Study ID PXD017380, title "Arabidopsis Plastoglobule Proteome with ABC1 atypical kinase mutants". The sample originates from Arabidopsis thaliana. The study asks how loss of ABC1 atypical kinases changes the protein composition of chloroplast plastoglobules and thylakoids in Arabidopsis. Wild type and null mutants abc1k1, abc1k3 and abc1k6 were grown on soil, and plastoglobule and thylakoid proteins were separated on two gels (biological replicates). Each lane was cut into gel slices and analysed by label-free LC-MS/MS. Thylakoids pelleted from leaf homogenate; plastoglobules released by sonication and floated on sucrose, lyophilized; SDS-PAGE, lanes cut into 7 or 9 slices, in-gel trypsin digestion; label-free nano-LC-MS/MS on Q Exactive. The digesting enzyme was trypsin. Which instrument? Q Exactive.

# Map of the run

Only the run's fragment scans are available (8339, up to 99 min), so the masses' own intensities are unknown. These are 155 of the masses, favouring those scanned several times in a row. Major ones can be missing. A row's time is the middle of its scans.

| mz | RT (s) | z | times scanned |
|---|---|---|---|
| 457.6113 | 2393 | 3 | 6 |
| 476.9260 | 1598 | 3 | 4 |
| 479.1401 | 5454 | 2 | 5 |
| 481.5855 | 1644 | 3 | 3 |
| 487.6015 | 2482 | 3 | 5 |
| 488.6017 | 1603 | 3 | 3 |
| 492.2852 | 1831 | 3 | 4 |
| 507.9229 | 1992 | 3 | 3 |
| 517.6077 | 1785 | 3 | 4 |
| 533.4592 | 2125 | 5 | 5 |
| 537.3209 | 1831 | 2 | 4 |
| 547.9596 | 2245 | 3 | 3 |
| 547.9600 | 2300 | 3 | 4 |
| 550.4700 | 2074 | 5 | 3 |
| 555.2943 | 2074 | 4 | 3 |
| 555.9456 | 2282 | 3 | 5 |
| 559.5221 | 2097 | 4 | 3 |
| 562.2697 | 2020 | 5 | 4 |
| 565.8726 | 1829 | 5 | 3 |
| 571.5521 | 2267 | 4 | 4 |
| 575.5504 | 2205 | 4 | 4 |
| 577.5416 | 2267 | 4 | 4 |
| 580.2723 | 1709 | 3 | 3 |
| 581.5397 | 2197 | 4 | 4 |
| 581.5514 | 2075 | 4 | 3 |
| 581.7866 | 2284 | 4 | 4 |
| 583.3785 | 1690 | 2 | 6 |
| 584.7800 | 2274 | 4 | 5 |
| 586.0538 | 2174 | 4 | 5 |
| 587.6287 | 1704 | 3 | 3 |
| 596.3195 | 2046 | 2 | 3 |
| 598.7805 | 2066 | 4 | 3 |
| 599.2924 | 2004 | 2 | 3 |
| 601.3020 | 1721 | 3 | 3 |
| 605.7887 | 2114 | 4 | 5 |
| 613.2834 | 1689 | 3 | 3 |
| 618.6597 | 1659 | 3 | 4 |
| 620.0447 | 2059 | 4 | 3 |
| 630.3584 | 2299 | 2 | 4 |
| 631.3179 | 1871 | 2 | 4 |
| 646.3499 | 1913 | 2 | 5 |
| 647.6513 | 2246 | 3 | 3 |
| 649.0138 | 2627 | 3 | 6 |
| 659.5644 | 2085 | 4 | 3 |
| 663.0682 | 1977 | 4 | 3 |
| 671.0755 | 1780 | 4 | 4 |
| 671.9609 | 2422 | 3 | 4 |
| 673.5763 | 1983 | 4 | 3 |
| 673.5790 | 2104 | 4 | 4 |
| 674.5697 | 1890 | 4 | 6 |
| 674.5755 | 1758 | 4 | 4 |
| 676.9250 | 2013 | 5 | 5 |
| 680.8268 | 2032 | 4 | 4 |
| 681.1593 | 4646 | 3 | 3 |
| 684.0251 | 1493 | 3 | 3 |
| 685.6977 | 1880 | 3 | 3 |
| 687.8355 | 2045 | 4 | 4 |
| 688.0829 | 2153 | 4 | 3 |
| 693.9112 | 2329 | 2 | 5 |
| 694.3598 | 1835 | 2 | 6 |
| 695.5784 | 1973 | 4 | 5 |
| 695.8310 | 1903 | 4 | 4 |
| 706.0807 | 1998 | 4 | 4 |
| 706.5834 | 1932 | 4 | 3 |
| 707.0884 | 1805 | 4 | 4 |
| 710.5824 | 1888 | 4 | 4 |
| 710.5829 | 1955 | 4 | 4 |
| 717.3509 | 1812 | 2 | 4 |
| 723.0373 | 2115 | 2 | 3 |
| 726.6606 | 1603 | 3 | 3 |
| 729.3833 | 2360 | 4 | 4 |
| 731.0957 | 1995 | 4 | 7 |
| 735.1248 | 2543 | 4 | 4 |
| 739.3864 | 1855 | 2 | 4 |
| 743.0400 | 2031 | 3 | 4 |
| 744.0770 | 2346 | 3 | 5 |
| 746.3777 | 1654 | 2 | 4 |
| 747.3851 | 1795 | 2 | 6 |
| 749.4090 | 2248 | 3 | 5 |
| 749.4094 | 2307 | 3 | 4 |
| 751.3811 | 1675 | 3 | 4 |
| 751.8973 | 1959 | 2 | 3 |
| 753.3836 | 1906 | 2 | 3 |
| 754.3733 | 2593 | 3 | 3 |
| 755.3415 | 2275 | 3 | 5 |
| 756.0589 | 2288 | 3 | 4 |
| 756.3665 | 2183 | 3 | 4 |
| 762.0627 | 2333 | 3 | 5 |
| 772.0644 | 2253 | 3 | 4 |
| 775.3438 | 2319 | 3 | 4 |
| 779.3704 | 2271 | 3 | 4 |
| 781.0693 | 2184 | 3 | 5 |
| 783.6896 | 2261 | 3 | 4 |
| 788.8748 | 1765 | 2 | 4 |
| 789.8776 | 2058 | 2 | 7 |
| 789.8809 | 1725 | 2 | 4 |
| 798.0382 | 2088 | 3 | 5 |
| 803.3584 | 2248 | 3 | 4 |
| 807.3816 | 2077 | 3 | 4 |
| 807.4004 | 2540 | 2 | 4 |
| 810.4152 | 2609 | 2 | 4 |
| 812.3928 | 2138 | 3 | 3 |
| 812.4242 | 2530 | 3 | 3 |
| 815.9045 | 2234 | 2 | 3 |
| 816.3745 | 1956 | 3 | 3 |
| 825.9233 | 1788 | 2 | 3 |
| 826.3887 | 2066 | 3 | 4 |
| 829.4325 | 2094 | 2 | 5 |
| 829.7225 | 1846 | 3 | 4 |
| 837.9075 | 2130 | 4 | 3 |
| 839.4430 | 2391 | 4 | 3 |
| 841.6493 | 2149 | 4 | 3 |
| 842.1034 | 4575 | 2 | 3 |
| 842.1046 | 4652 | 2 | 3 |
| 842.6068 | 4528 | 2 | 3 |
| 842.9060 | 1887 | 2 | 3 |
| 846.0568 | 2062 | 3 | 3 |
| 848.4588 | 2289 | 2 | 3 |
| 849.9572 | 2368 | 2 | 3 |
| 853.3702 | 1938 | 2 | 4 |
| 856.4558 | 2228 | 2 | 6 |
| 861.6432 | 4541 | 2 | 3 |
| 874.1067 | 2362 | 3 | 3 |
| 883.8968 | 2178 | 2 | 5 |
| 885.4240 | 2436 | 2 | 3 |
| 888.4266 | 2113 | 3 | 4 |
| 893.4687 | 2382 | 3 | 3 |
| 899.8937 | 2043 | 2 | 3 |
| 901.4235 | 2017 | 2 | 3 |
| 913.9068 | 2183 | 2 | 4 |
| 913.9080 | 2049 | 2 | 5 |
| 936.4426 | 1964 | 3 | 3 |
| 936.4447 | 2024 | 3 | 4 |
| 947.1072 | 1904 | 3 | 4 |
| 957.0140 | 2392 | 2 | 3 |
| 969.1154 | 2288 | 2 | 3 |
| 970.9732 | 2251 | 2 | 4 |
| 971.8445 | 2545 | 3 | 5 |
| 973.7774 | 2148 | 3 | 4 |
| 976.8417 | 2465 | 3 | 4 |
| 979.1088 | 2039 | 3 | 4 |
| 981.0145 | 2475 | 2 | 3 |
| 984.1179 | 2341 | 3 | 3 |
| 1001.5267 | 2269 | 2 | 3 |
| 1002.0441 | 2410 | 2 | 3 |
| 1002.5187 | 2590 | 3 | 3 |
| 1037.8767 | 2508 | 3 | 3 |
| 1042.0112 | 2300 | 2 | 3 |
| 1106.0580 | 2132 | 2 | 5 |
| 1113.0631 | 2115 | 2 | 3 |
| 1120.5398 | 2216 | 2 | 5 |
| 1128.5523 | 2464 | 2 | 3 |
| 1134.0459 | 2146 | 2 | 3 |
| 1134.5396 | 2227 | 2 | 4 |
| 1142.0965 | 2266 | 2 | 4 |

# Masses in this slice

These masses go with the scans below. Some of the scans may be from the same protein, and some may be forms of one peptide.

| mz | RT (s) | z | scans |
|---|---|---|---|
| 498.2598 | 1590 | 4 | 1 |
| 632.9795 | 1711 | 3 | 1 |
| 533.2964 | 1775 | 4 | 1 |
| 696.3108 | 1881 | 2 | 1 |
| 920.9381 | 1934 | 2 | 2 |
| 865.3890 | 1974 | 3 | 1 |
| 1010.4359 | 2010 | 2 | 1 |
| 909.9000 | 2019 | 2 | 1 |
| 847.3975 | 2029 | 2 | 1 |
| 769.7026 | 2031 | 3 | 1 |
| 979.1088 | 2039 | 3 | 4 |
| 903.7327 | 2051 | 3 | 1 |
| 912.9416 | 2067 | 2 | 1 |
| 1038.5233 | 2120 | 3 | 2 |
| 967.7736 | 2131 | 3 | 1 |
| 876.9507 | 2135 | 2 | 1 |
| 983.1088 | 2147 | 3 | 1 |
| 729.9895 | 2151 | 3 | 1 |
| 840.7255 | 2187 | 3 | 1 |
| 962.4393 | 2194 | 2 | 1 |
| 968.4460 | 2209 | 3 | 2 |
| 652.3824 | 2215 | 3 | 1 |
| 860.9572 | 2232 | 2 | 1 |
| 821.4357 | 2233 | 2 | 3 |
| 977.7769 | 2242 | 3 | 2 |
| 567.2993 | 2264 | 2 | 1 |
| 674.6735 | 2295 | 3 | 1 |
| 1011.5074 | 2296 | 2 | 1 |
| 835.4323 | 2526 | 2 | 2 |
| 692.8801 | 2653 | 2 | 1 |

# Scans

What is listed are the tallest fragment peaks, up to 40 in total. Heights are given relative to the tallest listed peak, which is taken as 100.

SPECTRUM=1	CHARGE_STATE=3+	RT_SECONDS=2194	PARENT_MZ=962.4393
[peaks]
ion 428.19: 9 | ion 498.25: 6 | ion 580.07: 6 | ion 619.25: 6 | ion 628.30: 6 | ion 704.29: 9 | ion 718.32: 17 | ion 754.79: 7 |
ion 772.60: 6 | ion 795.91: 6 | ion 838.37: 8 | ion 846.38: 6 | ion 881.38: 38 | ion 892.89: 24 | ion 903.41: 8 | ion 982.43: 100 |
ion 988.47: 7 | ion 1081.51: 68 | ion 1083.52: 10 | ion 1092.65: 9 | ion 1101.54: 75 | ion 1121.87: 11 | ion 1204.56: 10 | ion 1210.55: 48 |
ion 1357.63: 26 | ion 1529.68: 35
Match: LPDSFRPSSNPGTGDFEVTYVD(-h2o)DTMR
How sure: very low, 20%
Also possible: LPDSFRPSSNPGTGDFEVTYVDD(-h2o)TMR - very low, 20%
The fragments leave the site open.
Fragment assignments for the first candidate: y5+ at 619.25 | b12++ at 628.30 | y6+ at 718.32 | b16++ at 838.37 | y7+ at 881.38 | y16++ at 892.89 | y8+ at 982.43 | y9+ at 1081.51 | b10-H2O+ at 1083.52 | b10+ at 1101.54 | y10+ at 1210.55 | y11+ at 1357.63 | y13+ at 1529.68

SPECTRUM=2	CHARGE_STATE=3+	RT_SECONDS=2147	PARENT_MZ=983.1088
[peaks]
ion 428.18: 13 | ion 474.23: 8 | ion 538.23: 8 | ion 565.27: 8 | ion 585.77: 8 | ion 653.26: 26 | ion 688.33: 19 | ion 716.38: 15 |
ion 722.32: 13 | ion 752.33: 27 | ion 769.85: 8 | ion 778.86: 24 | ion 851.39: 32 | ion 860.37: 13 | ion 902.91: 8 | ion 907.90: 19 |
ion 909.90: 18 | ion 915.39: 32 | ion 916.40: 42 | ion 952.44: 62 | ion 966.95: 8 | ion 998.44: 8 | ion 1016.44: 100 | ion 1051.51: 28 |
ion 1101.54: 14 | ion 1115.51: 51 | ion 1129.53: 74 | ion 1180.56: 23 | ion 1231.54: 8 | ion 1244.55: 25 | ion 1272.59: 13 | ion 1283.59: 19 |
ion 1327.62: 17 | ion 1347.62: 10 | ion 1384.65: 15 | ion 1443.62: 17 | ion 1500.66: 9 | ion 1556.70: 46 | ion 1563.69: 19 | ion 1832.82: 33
Match: LPDSFRPS(fo)SNPGTGDFEVTYVDDTM(ox)R
How sure: very low, 20%
Also possible: LPDSFRPSS(fo)NPGTGDFEVTYVDDTM(ox)R - very low, 20%
The fragments leave the site open.
Fragment assignments for the first candidate: int PGTGD at 428.18 | y4-CH4SO+ at 474.23 | y4+ at 538.23 | b10++ at 565.27 | y5+ at 653.26 | y6-CH4SO+ at 688.33 | b6+ at 716.38 | y6+ at 752.33 | b15-H2O++ at 769.85 | b15++ at 778.86 | y7-CH4SO+ at 851.39 | b17-H2O++ at 907.90 | y16++ at 909.90 | y7+ at 915.39 | y8-CH4SO+ at 952.44 | y8-H2O+ at 998.44 | y8+ at 1016.44 | y9-CH4SO+ at 1051.51 | y9+ at 1115.51 | b10+ at 1129.53 | y10-CH4SO+ at 1180.56 | y10+ at 1244.55 | y11-CH4SO+ at 1327.62 | b13+ at 1384.65 | b15+ at 1556.70 | b17+ at 1832.82

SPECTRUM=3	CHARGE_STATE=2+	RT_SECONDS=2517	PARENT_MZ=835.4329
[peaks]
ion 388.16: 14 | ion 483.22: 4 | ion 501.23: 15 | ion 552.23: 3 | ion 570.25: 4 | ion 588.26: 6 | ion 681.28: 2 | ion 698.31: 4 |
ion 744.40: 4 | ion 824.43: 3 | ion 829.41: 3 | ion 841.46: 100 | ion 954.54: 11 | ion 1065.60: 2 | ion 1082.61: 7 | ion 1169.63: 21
Match: (fo)-TSGNLSQIPPFDIPR
How sure: very low, 15%
Also possible: TS(fo)GNLSQIPPFDIPR - very low, 15%; T(fo)SGNLSQIPPFDIPR - very low, 5%
The fragments leave the site open.
Fragment assignments for the first candidate: b5-H2O+ at 483.22 | b5+ at 501.23 | b6-H2O+ at 570.25 | b6+ at 588.26 | b7-H2O+ at 698.31 | y6+ at 744.40 | y7-NH3+ at 824.43 | b8+ at 829.41 | y7+ at 841.46 | y8+ at 954.54 | y9+ at 1082.61 | y10+ at 1169.63

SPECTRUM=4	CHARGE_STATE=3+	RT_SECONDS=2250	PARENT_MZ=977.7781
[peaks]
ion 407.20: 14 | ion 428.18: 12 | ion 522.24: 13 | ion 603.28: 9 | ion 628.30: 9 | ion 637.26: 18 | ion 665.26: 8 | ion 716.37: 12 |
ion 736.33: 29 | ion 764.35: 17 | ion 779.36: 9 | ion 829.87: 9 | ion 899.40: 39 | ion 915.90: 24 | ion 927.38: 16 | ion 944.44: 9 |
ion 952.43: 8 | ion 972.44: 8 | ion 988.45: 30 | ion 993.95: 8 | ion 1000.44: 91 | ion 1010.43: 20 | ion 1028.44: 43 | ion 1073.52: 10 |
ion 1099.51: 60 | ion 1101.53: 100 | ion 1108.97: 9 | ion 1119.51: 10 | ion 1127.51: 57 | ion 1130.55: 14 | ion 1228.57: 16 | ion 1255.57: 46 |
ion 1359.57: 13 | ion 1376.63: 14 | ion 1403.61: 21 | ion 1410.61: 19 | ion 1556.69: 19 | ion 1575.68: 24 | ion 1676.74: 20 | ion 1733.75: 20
Match: LPDSFRPSSNPGTGDFEVT(fo)YVDDTMR
How sure: low, 60%
Also possible: LPDSFRPSSNPGT(fo)GDFEVTYVDDTMR - very low, 25%
The fragments leave the site open.
Fragment assignments for the first candidate: y3+ at 407.20 | int PGTGD at 428.18 | y4+ at 522.24 | b12++ at 628.30 | y5+ at 637.26 | b6+ at 716.37 | y6+ at 736.33 | b16-NH3++ at 829.87 | y7+ at 899.40 | y16++ at 915.90 | b18++ at 952.43 | y8-H2O+ at 1010.43 | y8+ at 1028.44 | b10+ at 1101.53 | y9+ at 1127.51 | y11+ at 1403.61 | y13+ at 1575.68 | y14+ at 1676.74 | y15+ at 1733.75

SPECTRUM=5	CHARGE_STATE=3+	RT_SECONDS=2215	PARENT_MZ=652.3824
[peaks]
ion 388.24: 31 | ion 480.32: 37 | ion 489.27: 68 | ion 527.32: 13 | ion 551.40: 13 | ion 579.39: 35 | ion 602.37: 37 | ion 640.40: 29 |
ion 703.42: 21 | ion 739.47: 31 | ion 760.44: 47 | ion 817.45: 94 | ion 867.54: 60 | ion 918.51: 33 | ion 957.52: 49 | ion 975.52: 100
Match: GKIDILVAGIGTGGTITGVGR
How sure: high, 99%
Fragment assignments: y4+ at 388.24 | y5+ at 489.27 | b5+ at 527.32 | y6+ at 602.37 | b6+ at 640.40 | y7+ at 703.42 | b7+ at 739.47 | y8+ at 760.44 | y9+ at 817.45 | b9+ at 867.54 | y10+ at 918.51 | y11-H2O+ at 957.52 | y11+ at 975.52

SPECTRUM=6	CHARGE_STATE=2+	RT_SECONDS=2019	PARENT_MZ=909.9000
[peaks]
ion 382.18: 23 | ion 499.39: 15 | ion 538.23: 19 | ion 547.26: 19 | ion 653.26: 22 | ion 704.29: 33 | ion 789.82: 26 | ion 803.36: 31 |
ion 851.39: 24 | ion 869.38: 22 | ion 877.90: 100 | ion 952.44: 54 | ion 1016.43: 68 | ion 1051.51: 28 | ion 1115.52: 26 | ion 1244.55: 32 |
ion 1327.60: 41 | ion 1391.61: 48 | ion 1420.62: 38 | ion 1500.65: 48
Match: PGTGDFEVTYVDDTM(ox)R
How sure: fairly high, 90%
Fragment assignments: y4+ at 538.23 | y5+ at 653.26 | b7+ at 704.29 | b8+ at 803.36 | parent-CH4SO++ at 877.90 | y8-CH4SO+ at 952.44 | y8+ at 1016.43 | y9-CH4SO+ at 1051.51 | y9+ at 1115.52 | y10+ at 1244.55 | y11+ at 1391.61

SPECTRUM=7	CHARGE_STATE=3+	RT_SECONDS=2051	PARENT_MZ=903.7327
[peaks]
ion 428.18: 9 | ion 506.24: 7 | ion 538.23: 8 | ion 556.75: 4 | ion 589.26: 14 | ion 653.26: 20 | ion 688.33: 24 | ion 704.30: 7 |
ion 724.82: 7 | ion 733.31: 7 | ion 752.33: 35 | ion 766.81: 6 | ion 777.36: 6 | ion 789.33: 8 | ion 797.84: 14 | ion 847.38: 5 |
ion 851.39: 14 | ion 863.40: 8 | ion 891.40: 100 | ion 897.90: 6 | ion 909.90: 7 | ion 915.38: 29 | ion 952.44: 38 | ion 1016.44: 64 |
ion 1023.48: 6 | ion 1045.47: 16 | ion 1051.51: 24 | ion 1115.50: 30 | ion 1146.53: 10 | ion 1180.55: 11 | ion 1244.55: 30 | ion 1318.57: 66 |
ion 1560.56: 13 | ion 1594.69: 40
Against scan 6, this peptide measures about 890.39 Da heavier. Recurring here: scan 6's y4+, y5+, y8+, y9+ and y10+. Moved by the same mass: that scan's b7+ to 1594.69 (b15+ here).
Match: DSFRPSSNPGTGDFEVTYVDDTM(ox)R
How sure: high, 99%
Fragment assignments: int PGTGD at 428.18 | b4+ at 506.24 | y4+ at 538.23 | y5-CH4SO+ at 589.26 | y5+ at 653.26 | y6-CH4SO+ at 688.33 | b14-NH3++ at 724.82 | y6+ at 752.33 | b7+ at 777.36 | b15-NH3++ at 789.33 | b15++ at 797.84 | b16++ at 847.38 | y7-CH4SO+ at 851.39 | a8+ at 863.40 | b8+ at 891.40 | b17++ at 897.90 | y16++ at 909.90 | y7+ at 915.38 | y8-CH4SO+ at 952.44 | y8+ at 1016.44 | b10+ at 1045.47 | y9-CH4SO+ at 1051.51 | y9+ at 1115.50 | b11+ at 1146.53 | y10-CH4SO+ at 1180.55 | y10+ at 1244.55 | b13+ at 1318.57 | b15+ at 1594.69

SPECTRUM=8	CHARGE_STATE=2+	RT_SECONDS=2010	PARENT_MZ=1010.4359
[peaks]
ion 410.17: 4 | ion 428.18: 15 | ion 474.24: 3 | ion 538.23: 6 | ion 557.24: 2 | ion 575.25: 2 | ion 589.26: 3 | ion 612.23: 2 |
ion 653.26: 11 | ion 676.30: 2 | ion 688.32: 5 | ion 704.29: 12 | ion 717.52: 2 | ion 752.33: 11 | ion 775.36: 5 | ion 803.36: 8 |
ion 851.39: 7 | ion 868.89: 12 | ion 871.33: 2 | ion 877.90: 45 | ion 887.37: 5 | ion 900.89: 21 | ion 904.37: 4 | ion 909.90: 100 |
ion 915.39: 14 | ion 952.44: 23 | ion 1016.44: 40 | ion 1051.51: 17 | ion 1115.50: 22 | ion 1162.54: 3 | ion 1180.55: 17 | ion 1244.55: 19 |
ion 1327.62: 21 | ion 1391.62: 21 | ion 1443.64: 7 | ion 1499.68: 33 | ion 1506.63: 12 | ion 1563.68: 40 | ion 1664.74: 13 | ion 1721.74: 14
Against scan 6, the neutral mass is about 201.07 Da heavier. The peaks in common include that scan's y4+, y5+, y8+, y9+, y10+ and y11+.
Match: SNPGTGDFEVTYVDDTM(ox)R
How sure: high, 99%
Fragment assignments: int PGTGD at 428.18 | y4+ at 538.23 | int PGTGDF at 575.25 | y5-CH4SO+ at 589.26 | b7-NH3+ at 612.23 | y5+ at 653.26 | y6-CH4SO+ at 688.32 | y6+ at 752.33 | y7-CH4SO+ at 851.39 | y16-CH4SO++ at 877.90 | y16-H2O++ at 900.89 | y16++ at 909.90 | y7+ at 915.39 | y8-CH4SO+ at 952.44 | y8+ at 1016.44 | y9-CH4SO+ at 1051.51 | y9+ at 1115.50 | y10-CH4SO+ at 1180.55 | y10+ at 1244.55 | y11-CH4SO+ at 1327.62 | y11+ at 1391.62 | y13-CH4SO+ at 1499.68 | y12+ at 1506.63 | y13+ at 1563.68 | y15+ at 1721.74

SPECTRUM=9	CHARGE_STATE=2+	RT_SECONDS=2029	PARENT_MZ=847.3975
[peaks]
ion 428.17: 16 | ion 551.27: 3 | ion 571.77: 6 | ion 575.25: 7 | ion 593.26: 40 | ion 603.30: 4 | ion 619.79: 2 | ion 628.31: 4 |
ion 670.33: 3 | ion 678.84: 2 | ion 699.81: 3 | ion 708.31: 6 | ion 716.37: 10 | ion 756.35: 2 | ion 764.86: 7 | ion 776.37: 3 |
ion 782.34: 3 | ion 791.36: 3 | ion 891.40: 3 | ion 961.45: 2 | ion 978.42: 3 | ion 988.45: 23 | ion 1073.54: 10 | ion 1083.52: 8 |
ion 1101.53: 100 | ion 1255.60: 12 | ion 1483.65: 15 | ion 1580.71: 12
Match: LPDSFRPSSNPGTGDF
How sure: fairly high, 90%
Fragment assignments: b10++ at 551.27 | y6-H2O+ at 575.25 | y6+ at 593.26 | b12-NH3++ at 619.79 | b12++ at 628.31 | b13-NH3++ at 670.33 | b13++ at 678.84 | b6+ at 716.37 | b15-NH3++ at 756.35 | b15++ at 764.86 | y15-NH3++ at 782.34 | y10+ at 978.42 | a10+ at 1073.54 | b10-H2O+ at 1083.52 | b10+ at 1101.53 | b12+ at 1255.60 | y14+ at 1483.65 | y15+ at 1580.71

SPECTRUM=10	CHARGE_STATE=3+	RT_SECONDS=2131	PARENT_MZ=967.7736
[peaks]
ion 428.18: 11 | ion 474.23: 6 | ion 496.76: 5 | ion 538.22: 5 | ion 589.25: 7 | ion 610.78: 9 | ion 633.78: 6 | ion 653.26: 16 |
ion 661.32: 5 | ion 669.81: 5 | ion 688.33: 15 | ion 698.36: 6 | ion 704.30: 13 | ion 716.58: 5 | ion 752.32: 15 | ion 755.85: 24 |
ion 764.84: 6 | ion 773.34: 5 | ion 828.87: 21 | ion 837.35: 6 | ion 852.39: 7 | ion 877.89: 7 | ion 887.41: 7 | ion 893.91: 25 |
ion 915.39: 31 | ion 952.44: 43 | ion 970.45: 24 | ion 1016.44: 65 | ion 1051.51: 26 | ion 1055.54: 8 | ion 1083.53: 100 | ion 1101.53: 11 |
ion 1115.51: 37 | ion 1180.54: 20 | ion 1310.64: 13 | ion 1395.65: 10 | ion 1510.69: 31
Match: LPD(-h2o)SFRPSSNPGTGDFEVTYVDDTM(ox)R
How sure: very low, 30%
Fragment assignments: int PGTGD at 428.18 | y4+ at 538.22 | y5-CH4SO+ at 589.25 | b12-NH3++ at 610.78 | y5+ at 653.26 | b13-NH3++ at 661.32 | y6-CH4SO+ at 688.33 | b6+ at 698.36 | y6+ at 752.32 | b15++ at 755.85 | y13-H2O++ at 773.34 | b17++ at 893.91 | y7+ at 915.39 | b9-NH3+ at 952.44 | y8+ at 1016.44 | y9-CH4SO+ at 1051.51 | b10+ at 1083.53 | y9+ at 1115.51 | y21++ at 1180.54 | b14+ at 1395.65 | b15+ at 1510.69

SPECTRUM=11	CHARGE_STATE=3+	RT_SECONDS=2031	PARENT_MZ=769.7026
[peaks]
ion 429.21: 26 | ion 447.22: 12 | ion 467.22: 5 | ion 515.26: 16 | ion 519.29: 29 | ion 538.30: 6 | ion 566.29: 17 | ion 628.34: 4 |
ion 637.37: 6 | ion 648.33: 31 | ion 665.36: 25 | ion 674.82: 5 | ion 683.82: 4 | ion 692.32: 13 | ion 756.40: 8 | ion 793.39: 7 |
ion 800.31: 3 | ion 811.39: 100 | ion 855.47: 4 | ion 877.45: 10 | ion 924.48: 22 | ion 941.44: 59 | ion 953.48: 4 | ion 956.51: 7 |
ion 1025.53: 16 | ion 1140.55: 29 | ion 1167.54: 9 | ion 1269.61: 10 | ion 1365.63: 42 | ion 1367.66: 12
Match: PPTGNVVM(ox)EPEDTLYEGSISR
How sure: high, 99%
Fragment assignments: b5+ at 467.22 | y5+ at 519.29 | a6+ at 538.30 | b6+ at 566.29 | a7+ at 637.37 | y6+ at 648.33 | b7+ at 665.36 | y12-H2O++ at 674.82 | y12++ at 683.82 | y7-H2O+ at 793.39 | y7+ at 811.39 | b9-CH4SO+ at 877.45 | y8+ at 924.48 | b9+ at 941.44 | y9+ at 1025.53 | y10+ at 1140.55 | b11+ at 1167.54 | y11+ at 1269.61

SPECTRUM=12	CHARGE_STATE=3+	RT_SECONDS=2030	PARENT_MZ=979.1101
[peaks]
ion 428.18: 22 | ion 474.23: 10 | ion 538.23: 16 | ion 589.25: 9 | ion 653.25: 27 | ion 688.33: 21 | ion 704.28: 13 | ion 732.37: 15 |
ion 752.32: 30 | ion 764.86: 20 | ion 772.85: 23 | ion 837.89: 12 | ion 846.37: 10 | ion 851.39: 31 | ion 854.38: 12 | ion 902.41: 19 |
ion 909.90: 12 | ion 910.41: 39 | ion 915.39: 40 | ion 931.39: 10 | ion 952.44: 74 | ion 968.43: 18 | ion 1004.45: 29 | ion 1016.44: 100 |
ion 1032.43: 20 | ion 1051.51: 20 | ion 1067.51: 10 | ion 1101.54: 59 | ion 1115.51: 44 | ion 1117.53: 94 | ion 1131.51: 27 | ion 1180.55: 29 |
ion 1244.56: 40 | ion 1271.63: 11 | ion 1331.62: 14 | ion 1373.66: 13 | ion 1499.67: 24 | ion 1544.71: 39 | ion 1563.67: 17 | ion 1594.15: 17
Match: LP(ox)DSFRPSSNPGTGDFEVTYVDDTM(ox)R
How sure: very low, 35%
Fragment assignments: int PGTGD at 428.18 | y4-CH4SO+ at 474.23 | y4+ at 538.23 | y5+ at 653.25 | y6-CH4SO+ at 688.33 | b6+ at 732.37 | y6+ at 752.32 | b15++ at 772.85 | b16-NH3++ at 837.89 | b16++ at 846.37 | y7-CH4SO+ at 851.39 | b17-NH3++ at 902.41 | y16++ at 909.90 | y7+ at 915.39 | y8-CH4SO+ at 952.44 | y8+ at 1016.44 | y9-CH4SO+ at 1051.51 | y9+ at 1115.51 | b10+ at 1117.53 | y21++ at 1180.55 | y10+ at 1244.56 | y13-CH4SO+ at 1499.67 | b15+ at 1544.71 | y13+ at 1563.67

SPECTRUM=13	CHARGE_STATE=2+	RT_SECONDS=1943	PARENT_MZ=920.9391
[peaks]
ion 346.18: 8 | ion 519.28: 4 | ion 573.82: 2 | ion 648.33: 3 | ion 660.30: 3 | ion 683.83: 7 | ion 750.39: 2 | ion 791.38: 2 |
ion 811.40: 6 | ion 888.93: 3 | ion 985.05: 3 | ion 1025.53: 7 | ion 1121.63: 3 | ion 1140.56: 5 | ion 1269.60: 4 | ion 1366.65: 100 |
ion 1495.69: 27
Relative to scan 11, this peptide measures about 466.22 Da lighter. Recurring here: scan 11's y5+, y6+, y7+, y9+, y10+, y11+ and y12++.
Match: VVM(ox)EPEDTLYEGSISR
How sure: high, 99%
Fragment assignments: b3+ at 346.18 | y5+ at 519.28 | y6+ at 648.33 | y12++ at 683.83 | y7+ at 811.40 | y9+ at 1025.53 | y10+ at 1140.56 | y11+ at 1269.60 | y12+ at 1366.65 | y13+ at 1495.69

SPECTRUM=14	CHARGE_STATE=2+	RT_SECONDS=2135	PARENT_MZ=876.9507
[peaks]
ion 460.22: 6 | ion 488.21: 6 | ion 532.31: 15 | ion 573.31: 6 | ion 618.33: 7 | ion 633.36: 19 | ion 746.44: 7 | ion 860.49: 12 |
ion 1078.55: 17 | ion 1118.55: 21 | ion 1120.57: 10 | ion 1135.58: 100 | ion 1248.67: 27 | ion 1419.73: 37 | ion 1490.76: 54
Match: VYAGNLGW(diox)NLTSQGLK
How sure: fairly high, 90%
Fragment assignments: b5-NH3+ at 488.21 | y5+ at 532.31 | b6+ at 618.33 | y6+ at 633.36 | y7+ at 746.44 | y8+ at 860.49 | y9+ at 1078.55 | y10-NH3+ at 1118.55 | y10+ at 1135.58 | y11+ at 1248.67 | y13+ at 1419.73 | y14+ at 1490.76

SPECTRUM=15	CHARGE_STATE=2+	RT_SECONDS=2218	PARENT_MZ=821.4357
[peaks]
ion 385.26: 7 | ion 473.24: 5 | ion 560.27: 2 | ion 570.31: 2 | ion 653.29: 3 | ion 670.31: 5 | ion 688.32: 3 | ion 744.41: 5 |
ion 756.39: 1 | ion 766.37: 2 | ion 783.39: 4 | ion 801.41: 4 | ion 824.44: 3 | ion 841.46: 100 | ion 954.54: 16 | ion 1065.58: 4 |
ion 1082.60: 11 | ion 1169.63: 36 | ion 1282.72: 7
Match: TSGNLSQIPPFDIPR
How sure: high, 99%
Fragment assignments: b5+ at 473.24 | b6+ at 560.27 | b7-H2O+ at 670.31 | b7+ at 688.32 | y6+ at 744.41 | b8-H2O+ at 783.39 | b8+ at 801.41 | y7-NH3+ at 824.44 | y7+ at 841.46 | y8+ at 954.54 | y9-NH3+ at 1065.58 | y9+ at 1082.60 | y10+ at 1169.63 | y11+ at 1282.72

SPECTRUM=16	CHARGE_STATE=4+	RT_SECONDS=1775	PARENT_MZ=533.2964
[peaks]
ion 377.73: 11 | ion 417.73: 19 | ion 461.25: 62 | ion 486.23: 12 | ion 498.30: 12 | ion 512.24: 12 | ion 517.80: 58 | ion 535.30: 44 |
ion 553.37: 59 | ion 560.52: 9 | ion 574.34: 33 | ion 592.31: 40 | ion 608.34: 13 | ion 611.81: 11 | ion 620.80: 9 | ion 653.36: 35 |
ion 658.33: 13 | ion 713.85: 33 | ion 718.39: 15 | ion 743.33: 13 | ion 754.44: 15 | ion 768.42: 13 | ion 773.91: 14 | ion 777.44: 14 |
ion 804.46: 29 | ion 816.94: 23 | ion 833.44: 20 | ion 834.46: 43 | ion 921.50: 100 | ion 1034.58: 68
Match: VIGVEPTESAILSGGK(cam)PGPHK
How sure: very low, 30%
Also possible: VIGVEPTESAILSGGKPGPH(cam)K - very low, 10%
The fragments leave the site open.
Fragment assignments for the first candidate: y8++ at 417.73 | y9++ at 461.25 | b5+ at 498.30 | y10++ at 517.80 | y5+ at 535.30 | y11++ at 574.34 | y13++ at 653.36 | y15++ at 768.42 | y7+ at 777.44 | y16++ at 816.94 | y8+ at 834.46 | y9+ at 921.50 | y10+ at 1034.58

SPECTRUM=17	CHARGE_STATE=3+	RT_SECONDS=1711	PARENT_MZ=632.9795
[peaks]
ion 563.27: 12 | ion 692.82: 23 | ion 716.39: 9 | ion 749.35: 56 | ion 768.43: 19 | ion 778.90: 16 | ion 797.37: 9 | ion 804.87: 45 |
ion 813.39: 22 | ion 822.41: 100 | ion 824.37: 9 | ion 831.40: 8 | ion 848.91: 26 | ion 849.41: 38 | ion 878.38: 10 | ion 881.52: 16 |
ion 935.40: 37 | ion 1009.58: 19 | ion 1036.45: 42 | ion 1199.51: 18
Match: SLAQLGKYTGEGESEEAK
How sure: high, 99%
Fragment assignments: y5+ at 563.27 | y13++ at 692.82 | y14++ at 749.35 | y15-NH3++ at 804.87 | y15++ at 813.39 | y16++ at 848.91 | y16++ M+1 at 849.41 | y8+ at 878.38 | y9+ at 935.40 | y10+ at 1036.45 | y11+ at 1199.51

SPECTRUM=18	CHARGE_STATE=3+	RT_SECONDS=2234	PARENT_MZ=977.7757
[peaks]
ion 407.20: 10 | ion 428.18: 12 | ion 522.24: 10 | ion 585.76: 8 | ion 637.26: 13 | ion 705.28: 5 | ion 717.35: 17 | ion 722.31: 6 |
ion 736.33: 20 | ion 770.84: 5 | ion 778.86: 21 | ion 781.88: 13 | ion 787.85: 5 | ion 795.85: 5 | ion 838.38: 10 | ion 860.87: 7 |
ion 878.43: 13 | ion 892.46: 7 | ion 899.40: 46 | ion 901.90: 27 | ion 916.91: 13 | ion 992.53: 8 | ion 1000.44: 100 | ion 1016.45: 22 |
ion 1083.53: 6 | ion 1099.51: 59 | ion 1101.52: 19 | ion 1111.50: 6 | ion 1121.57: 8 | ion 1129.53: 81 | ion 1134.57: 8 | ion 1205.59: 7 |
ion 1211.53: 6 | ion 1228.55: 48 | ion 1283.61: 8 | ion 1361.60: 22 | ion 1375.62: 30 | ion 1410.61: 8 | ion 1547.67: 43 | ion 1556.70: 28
Match: LPDSFRPSS(fo)NPGTGDFEVTYVDDTMR
How sure: very low, 15%
Also possible: LPDS(fo)FRPSSNPGTGDFEVTYVDDTMR - very low, 10%; LPDSFRPS(fo)SNPGTGDFEVTYVDDTMR - very low, 10%
The fragments leave the site open.
Fragment assignments for the first candidate: int PGTGD at 428.18 | y4+ at 522.24 | y5+ at 637.26 | y6+ at 736.33 | b15++ at 778.86 | y7+ at 899.40 | y16++ at 901.90 | b17++ at 916.91 | y8+ at 1000.44 | y9+ at 1099.51 | b10+ at 1129.53 | y10-NH3+ at 1211.53 | y10+ at 1228.55 | b12+ at 1283.61 | y11+ at 1375.62 | y13+ at 1547.67 | b15+ at 1556.70

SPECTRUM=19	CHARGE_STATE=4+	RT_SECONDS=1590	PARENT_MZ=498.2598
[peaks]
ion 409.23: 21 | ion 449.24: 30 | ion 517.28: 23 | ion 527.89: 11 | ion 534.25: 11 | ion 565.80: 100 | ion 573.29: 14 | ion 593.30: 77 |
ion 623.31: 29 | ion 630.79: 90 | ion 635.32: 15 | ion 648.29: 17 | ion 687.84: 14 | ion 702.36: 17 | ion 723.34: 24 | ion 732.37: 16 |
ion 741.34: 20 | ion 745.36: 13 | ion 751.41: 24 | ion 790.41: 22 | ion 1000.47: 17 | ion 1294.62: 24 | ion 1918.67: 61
Match: unidentified

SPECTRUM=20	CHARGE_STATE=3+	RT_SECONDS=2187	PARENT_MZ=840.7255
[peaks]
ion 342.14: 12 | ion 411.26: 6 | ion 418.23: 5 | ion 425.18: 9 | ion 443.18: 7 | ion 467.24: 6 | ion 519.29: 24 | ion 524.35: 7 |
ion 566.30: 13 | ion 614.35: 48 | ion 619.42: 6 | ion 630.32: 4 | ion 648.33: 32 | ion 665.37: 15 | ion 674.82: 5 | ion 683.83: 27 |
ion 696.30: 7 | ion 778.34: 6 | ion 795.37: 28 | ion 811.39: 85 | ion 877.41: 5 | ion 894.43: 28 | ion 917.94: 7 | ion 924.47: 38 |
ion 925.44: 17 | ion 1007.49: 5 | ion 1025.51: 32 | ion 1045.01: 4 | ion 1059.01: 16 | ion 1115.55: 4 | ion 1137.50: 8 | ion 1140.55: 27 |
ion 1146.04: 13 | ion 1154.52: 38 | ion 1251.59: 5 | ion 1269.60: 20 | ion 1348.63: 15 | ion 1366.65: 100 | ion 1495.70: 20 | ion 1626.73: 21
Relative to scan 11, this peptide measures about 213.07 Da heavier. The peaks in common include scan 11's y5+, y6+, y7+, y8+, y9+, y10+, y11+ and y12++. Shifted by that mass: scan 11's b9+ to 1154.52 (b11+ here).
Match: NDPPTGNVVMEPEDTLYEGSISR
How sure: high, 99%
Fragment assignments: int PEDT at 443.18 | y5+ at 519.29 | int PPTGNV at 566.30 | y6-H2O+ at 630.32 | y6+ at 648.33 | y12-H2O++ at 674.82 | y12++ at 683.83 | b7+ at 696.30 | b8-NH3+ at 778.34 | b8+ at 795.37 | y7+ at 811.39 | b9-NH3+ at 877.41 | b9+ at 894.43 | y8+ at 924.47 | y9+ at 1025.51 | b11-NH3+ at 1137.50 | y10+ at 1140.55 | y21++ at 1146.04 | b11+ at 1154.52 | b12+ at 1251.59 | y11+ at 1269.60 | y12-H2O+ at 1348.63 | y12+ at 1366.65 | y13+ at 1495.70 | y14+ at 1626.73

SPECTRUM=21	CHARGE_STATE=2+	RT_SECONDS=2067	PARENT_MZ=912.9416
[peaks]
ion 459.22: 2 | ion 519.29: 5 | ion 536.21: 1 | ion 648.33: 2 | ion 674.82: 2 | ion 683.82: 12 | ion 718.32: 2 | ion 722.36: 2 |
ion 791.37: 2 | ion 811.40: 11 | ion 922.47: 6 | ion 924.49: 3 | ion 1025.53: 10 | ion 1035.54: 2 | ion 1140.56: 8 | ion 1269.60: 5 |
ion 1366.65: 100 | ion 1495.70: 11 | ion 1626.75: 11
Relative to scan 13, the neutral mass is about 16.00 Da lighter. Recurring here: scan 13's y6+, y7+, y9+, y10+, y11+, y12+, y12++ and y13+.
Match: VVMEPEDTLYEGSISR
How sure: high, 99%
Fragment assignments: b4+ at 459.22 | y5+ at 519.29 | y6+ at 648.33 | y12-H2O++ at 674.82 | y12++ at 683.82 | y7+ at 811.40 | y8+ at 924.49 | y9+ at 1025.53 | y10+ at 1140.56 | y11+ at 1269.60 | y12+ at 1366.65 | y13+ at 1495.70 | y14+ at 1626.75

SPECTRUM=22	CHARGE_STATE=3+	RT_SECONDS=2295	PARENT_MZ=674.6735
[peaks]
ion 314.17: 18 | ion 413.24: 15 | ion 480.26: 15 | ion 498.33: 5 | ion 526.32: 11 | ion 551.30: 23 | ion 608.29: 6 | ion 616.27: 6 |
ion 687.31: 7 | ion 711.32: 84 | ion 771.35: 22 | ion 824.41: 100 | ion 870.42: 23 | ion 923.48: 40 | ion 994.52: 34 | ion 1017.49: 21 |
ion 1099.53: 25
Match: LAEVIGDDSQAVIC(cam)ATGFR
How sure: high, 99%
Fragment assignments: b3+ at 314.17 | b4+ at 413.24 | y4+ at 480.26 | a5+ at 498.33 | b5+ at 526.32 | y5+ at 551.30 | y6+ at 711.32 | y7+ at 824.41 | y8+ at 923.48 | y9+ at 994.52 | b11+ at 1099.53

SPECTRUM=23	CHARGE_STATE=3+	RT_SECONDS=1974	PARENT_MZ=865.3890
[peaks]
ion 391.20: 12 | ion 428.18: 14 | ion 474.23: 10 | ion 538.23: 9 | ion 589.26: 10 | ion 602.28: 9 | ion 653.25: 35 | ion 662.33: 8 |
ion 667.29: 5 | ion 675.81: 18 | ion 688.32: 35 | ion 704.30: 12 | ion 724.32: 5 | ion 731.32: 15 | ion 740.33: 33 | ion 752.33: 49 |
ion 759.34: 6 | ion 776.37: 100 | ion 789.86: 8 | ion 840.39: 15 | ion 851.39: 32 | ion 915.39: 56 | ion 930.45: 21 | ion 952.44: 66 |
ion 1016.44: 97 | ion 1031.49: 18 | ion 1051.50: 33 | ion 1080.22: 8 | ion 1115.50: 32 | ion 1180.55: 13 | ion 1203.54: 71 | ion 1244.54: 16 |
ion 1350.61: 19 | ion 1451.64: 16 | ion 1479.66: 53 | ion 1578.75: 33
Compared with scan 7, the neutral mass is about 115.03 Da lighter. Shared peaks include that scan's y4+, y5+, y6+, y7+, y8+, y9+ and y10+. Shifted by that mass: that scan's b4+ to 391.20 (b3+ here), b7+ to 662.33 (b6+ here), b8+ to 776.37 (b7+ here), b10+ to 930.45 (b9+ here), b11+ to 1031.49 (b10+ here).
Match: SFRPSSNPGTGDFEVTYVDDTM(ox)R
How sure: high, 99%
Fragment assignments: b3+ at 391.20 | int PGTGD at 428.18 | y4-CH4SO+ at 474.23 | y4+ at 538.23 | y5-CH4SO+ at 589.26 | b12++ at 602.28 | y5+ at 653.25 | b6+ at 662.33 | b13-NH3++ at 667.29 | b13++ at 675.81 | y6-CH4SO+ at 688.32 | b14-H2O++ at 731.32 | b14++ at 740.33 | y6+ at 752.33 | b7-NH3+ at 759.34 | b7+ at 776.37 | b15++ at 789.86 | b16++ at 840.39 | y7-CH4SO+ at 851.39 | y7+ at 915.39 | b9+ at 930.45 | y8-CH4SO+ at 952.44 | y8+ at 1016.44 | b10+ at 1031.49 | y9-CH4SO+ at 1051.50 | y9+ at 1115.50 | y21++ at 1180.55 | b12+ at 1203.54 | y10+ at 1244.54 | b13+ at 1350.61 | b14+ at 1479.66 | b15+ at 1578.75

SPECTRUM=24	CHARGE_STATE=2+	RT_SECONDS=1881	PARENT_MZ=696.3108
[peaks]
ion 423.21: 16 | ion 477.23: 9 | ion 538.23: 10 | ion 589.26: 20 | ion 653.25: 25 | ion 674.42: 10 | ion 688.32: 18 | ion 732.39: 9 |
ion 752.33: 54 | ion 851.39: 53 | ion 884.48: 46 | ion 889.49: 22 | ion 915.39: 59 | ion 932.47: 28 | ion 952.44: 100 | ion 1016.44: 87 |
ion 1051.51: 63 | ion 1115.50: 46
Relative to scan 6, this peptide measures about 427.18 Da lighter. The peaks in common include scan 6's y4+, y5+ and y8+.
Match: FEVTYVDDTM(ox)R
How sure: high, 99%
Fragment assignments: b4+ at 477.23 | y4+ at 538.23 | y5-CH4SO+ at 589.26 | y5+ at 653.25 | y6-CH4SO+ at 688.32 | y6+ at 752.33 | y7-CH4SO+ at 851.39 | y7+ at 915.39 | y8-CH4SO+ at 952.44 | y8+ at 1016.44 | y9-CH4SO+ at 1051.51 | y9+ at 1115.50

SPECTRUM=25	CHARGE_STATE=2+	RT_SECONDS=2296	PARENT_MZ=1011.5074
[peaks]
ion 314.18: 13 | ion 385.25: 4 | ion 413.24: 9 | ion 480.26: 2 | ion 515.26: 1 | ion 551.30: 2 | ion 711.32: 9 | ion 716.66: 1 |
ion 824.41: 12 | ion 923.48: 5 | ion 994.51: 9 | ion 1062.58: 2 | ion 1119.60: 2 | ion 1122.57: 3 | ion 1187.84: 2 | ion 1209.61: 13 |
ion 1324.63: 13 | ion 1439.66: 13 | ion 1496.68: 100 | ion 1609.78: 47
The same neutral mass as scan 22, in a different charge state and at about the same time. The peaks in common include scan 22's b4+, y4+, y5+, y6+, y7+, y8+ and y9+.
Match: LAEVIGDDSQAVIC(cam)ATGFR
How sure: high, 99%
Fragment assignments: b4+ at 413.24 | y4+ at 480.26 | y5+ at 551.30 | y6+ at 711.32 | y7+ at 824.41 | y8+ at 923.48 | y9+ at 994.51 | y10+ at 1122.57 | y11+ at 1209.61 | y12+ at 1324.63 | y13+ at 1439.66 | y14+ at 1496.68 | y15+ at 1609.78

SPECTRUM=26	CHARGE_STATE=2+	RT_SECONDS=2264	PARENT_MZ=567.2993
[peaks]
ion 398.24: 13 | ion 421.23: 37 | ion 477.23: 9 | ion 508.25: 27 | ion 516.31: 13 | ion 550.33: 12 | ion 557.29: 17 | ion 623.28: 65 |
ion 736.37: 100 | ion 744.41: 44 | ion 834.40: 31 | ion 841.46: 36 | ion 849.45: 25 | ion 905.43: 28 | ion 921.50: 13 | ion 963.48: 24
Match: GLNLLDGEFR
How sure: fairly high, 90%
Fragment assignments: b4+ at 398.24 | y4+ at 508.25 | y5+ at 623.28 | y6+ at 736.37 | y7+ at 849.45 | y8+ at 963.48

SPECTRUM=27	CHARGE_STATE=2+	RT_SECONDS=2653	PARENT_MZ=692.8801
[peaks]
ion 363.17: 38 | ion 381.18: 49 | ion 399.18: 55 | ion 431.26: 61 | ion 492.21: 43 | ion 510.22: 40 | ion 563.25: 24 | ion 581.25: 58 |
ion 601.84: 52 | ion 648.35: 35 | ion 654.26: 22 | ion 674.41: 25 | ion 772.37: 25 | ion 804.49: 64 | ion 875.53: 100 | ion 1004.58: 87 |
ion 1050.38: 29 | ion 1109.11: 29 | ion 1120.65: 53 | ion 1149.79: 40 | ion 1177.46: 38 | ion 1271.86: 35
Match: AGRRHILAEM(diox)AK
How sure: very low, 25%
Fragment assignments: y3-H2O+ at 363.17 | y3+ at 381.18 | y4-H2O+ at 492.21 | y4+ at 510.22 | y5-H2O+ at 563.25 | y5+ at 581.25 | y11-H2O++ at 648.35 | b7+ at 804.49 | b8+ at 875.53 | b9+ at 1004.58

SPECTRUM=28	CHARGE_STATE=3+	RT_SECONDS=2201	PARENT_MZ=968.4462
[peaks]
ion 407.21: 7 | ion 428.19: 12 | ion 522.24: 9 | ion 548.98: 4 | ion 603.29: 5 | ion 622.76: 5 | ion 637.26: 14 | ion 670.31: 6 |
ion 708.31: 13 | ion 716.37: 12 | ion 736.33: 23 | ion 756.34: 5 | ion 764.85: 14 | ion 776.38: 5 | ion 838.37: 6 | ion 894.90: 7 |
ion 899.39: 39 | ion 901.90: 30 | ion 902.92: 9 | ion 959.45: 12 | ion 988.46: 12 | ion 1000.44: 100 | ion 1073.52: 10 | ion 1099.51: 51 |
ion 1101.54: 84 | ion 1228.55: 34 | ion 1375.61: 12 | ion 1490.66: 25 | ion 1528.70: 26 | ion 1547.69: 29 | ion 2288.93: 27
Against scan 9, this peptide measures about 1209.54 Da heavier. The peaks in common include scan 9's b6+, b10+ and b15++.
Match: LPDSFRPSSNPGTGDFEVTYVDDTMR
How sure: high, 99%
Fragment assignments: y3+ at 407.21 | y4+ at 522.24 | int PDSFR at 603.29 | y5+ at 637.26 | b13-NH3++ at 670.31 | b6+ at 716.37 | y6+ at 736.33 | b15-NH3++ at 756.34 | b15++ at 764.85 | y7+ at 899.39 | y16++ at 901.90 | b17++ at 902.92 | y8+ at 1000.44 | y9+ at 1099.51 | b10+ at 1101.54 | y10+ at 1228.55 | y11+ at 1375.61 | y12+ at 1490.66 | b15+ at 1528.70 | y13+ at 1547.69

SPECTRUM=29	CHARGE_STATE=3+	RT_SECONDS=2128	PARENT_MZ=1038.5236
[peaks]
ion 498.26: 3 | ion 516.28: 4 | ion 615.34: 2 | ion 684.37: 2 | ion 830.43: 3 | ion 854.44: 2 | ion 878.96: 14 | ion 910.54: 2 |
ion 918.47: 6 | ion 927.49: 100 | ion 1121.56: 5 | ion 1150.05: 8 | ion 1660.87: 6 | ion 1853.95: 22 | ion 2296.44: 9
Match: ESSENGKTENLAPAGLDEQWPVVMLSLAK
How sure: low, 60%
Fragment assignments: y16++ at 878.96 | y17++ at 927.49 | y17+ at 1853.95

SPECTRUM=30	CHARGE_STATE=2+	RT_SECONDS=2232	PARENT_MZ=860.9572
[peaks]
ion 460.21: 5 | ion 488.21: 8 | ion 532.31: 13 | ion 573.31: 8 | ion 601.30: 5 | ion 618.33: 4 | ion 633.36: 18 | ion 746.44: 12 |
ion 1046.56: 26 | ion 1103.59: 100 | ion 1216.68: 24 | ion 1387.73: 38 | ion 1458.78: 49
Compared with scan 14, the neutral mass is about 31.99 Da lighter. Recurring here: scan 14's b6+, y5+, y6+ and y7+. Shifted by that mass: that scan's y9+ to 1046.56, y10+ to 1103.59, y11+ to 1216.68, y13+ to 1387.73, y14+ to 1458.78.
Match: VYAGNLGWNLTSQGLK
How sure: high, 99%
Fragment assignments: b5-NH3+ at 488.21 | y5+ at 532.31 | b6-NH3+ at 601.30 | b6+ at 618.33 | y6+ at 633.36 | y7+ at 746.44 | y9+ at 1046.56 | y10+ at 1103.59 | y11+ at 1216.68 | y13+ at 1387.73 | y14+ at 1458.78

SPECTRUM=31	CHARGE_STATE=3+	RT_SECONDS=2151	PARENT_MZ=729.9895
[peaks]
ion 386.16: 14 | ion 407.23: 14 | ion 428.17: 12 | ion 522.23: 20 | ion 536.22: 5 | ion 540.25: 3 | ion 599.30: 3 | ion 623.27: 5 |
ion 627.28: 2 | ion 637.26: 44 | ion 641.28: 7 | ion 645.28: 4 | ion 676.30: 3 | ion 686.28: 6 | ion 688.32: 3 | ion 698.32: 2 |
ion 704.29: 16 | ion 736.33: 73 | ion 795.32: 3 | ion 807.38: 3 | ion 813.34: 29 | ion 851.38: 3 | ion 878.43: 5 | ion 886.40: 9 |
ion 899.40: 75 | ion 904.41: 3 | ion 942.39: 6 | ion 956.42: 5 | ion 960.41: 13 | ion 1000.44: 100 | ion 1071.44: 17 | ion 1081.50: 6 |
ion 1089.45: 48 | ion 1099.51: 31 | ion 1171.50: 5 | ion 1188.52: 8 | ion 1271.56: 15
Relative to scan 28, the neutral mass is about 715.37 Da lighter. The peaks in common include scan 28's y4+, y5+, y6+, y7+, y8+ and y9+. Shifted by that mass: scan 28's b10+ to 386.16 (b4+ here), b15+ to 813.34 (b9+ here).
Match: PSSNPGTGDFEVTYVDDTMR
How sure: high, 99%
Fragment assignments: b4+ at 386.16 | y4+ at 522.23 | b6+ at 540.25 | b7-H2O+ at 623.27 | y5+ at 637.26 | b7+ at 641.28 | y11++ at 688.32 | b8+ at 698.32 | y6+ at 736.33 | b9-H2O+ at 795.32 | b9+ at 813.34 | y7+ at 899.40 | b10-H2O+ at 942.39 | b10+ at 960.41 | y8+ at 1000.44 | b11-H2O+ at 1071.44 | y9-H2O+ at 1081.50 | b11+ at 1089.45 | y9+ at 1099.51 | b12-NH3+ at 1171.50 | b12+ at 1188.52 | b13-H2O+ at 1271.56

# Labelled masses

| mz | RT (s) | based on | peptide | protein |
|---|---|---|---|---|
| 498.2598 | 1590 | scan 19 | not assigned | - |
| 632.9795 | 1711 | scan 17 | SLAQLGKYTGEGESEEAK | FBA2 (or a close relative) |
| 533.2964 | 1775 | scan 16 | VIGVEPTESAILSGGK(cam)PGPHK (only a guess) | OASB, if the peptide is right |
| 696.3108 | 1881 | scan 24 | FEVTYVDDTM(ox)R | PAP6 |
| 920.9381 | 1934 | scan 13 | VVM(ox)EPEDTLYEGSISR | At2g34460 |
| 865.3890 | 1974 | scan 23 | SFRPSSNPGTGDFEVTYVDDTM(ox)R | PAP6 |
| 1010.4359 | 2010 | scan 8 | SNPGTGDFEVTYVDDTM(ox)R | PAP6 |
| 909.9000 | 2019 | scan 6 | PGTGDFEVTYVDDTM(ox)R | PAP6 |
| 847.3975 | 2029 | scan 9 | LPDSFRPSSNPGTGDF | PAP6 |
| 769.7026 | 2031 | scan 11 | PPTGNVVM(ox)EPEDTLYEGSISR | At2g34460 |
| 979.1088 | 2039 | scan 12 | LP(ox)DSFRPSSNPGTGDFEVTYVDDTM(ox)R (only a guess) | PAP6, if the peptide is right |
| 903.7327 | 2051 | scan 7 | DSFRPSSNPGTGDFEVTYVDDTM(ox)R | PAP6 |
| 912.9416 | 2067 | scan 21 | VVMEPEDTLYEGSISR | At2g34460 |
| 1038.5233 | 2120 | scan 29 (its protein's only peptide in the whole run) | ESSENGKTENLAPAGLDEQWPVVMLSLAK (uncertain) | Clustered mitochondria protein homolog (A0A7G2EQQ3), if the peptide is right (rests on one peptide) |
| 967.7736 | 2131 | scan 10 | LPD(-h2o)SFRPSSNPGTGDFEVTYVDDTM(ox)R (only a guess) | PAP6, if the peptide is right |
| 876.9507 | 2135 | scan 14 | VYAGNLGW(diox)NLTSQGLK | CP33 |
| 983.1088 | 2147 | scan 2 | LPDSFRPS(fo)SNPGTGDFEVTYVDDTM(ox)R (only a guess) | PAP6, if the peptide is right |
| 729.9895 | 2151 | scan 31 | PSSNPGTGDFEVTYVDDTMR | PAP6 |
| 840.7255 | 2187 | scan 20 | NDPPTGNVVMEPEDTLYEGSISR | At2g34460 |
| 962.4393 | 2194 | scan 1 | LPDSFRPSSNPGTGDFEVTYVD(-h2o)DTMR (only a guess) | PAP6, if the peptide is right |
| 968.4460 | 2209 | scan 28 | LPDSFRPSSNPGTGDFEVTYVDDTMR | PAP6 |
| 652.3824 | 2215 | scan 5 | GKIDILVAGIGTGGTITGVGR | OASB |
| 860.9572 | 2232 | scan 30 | VYAGNLGWNLTSQGLK | CP33 |
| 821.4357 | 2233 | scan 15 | TSGNLSQIPPFDIPR | PAP6 |
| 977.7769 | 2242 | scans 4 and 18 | LPDSFRPSSNPGTGDFEVT(fo)YVDDTMR (site uncertain) | PAP6 |
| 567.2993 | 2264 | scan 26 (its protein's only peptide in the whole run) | GLNLLDGEFR | FBN5 (rests on one peptide) |
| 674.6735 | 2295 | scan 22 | LAEVIGDDSQAVIC(cam)ATGFR | At2g34460 |
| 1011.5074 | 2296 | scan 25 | LAEVIGDDSQAVIC(cam)ATGFR | At2g34460 |
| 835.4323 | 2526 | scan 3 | (fo)-TSGNLSQIPPFDIPR (only a guess) | PAP6, if the peptide is right |
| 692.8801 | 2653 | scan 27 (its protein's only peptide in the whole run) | AGRRHILAEM(diox)AK (only a guess) | PNP1, if the peptide is right (rests on one peptide) |

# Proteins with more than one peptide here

- Scans 4, 6, 7, 8, 9, 15, 23, 24, 28 and 31: 9 peptides of Plastid-lipid-associated protein 6, chloroplastic (PAP6, Q9LW57). These scans cover residues 229-269 of its 284 residues. Scans 1, 2, 3, 10, 12 and 18 may belong here too.
- Scans 11, 13, 20, 21, 22 and 25: 4 peptides of Uncharacterized protein At2g34460, chloroplastic (At2g34460, Q8H124). These scans cover residues 107-125 and 214-236 of its 280 residues.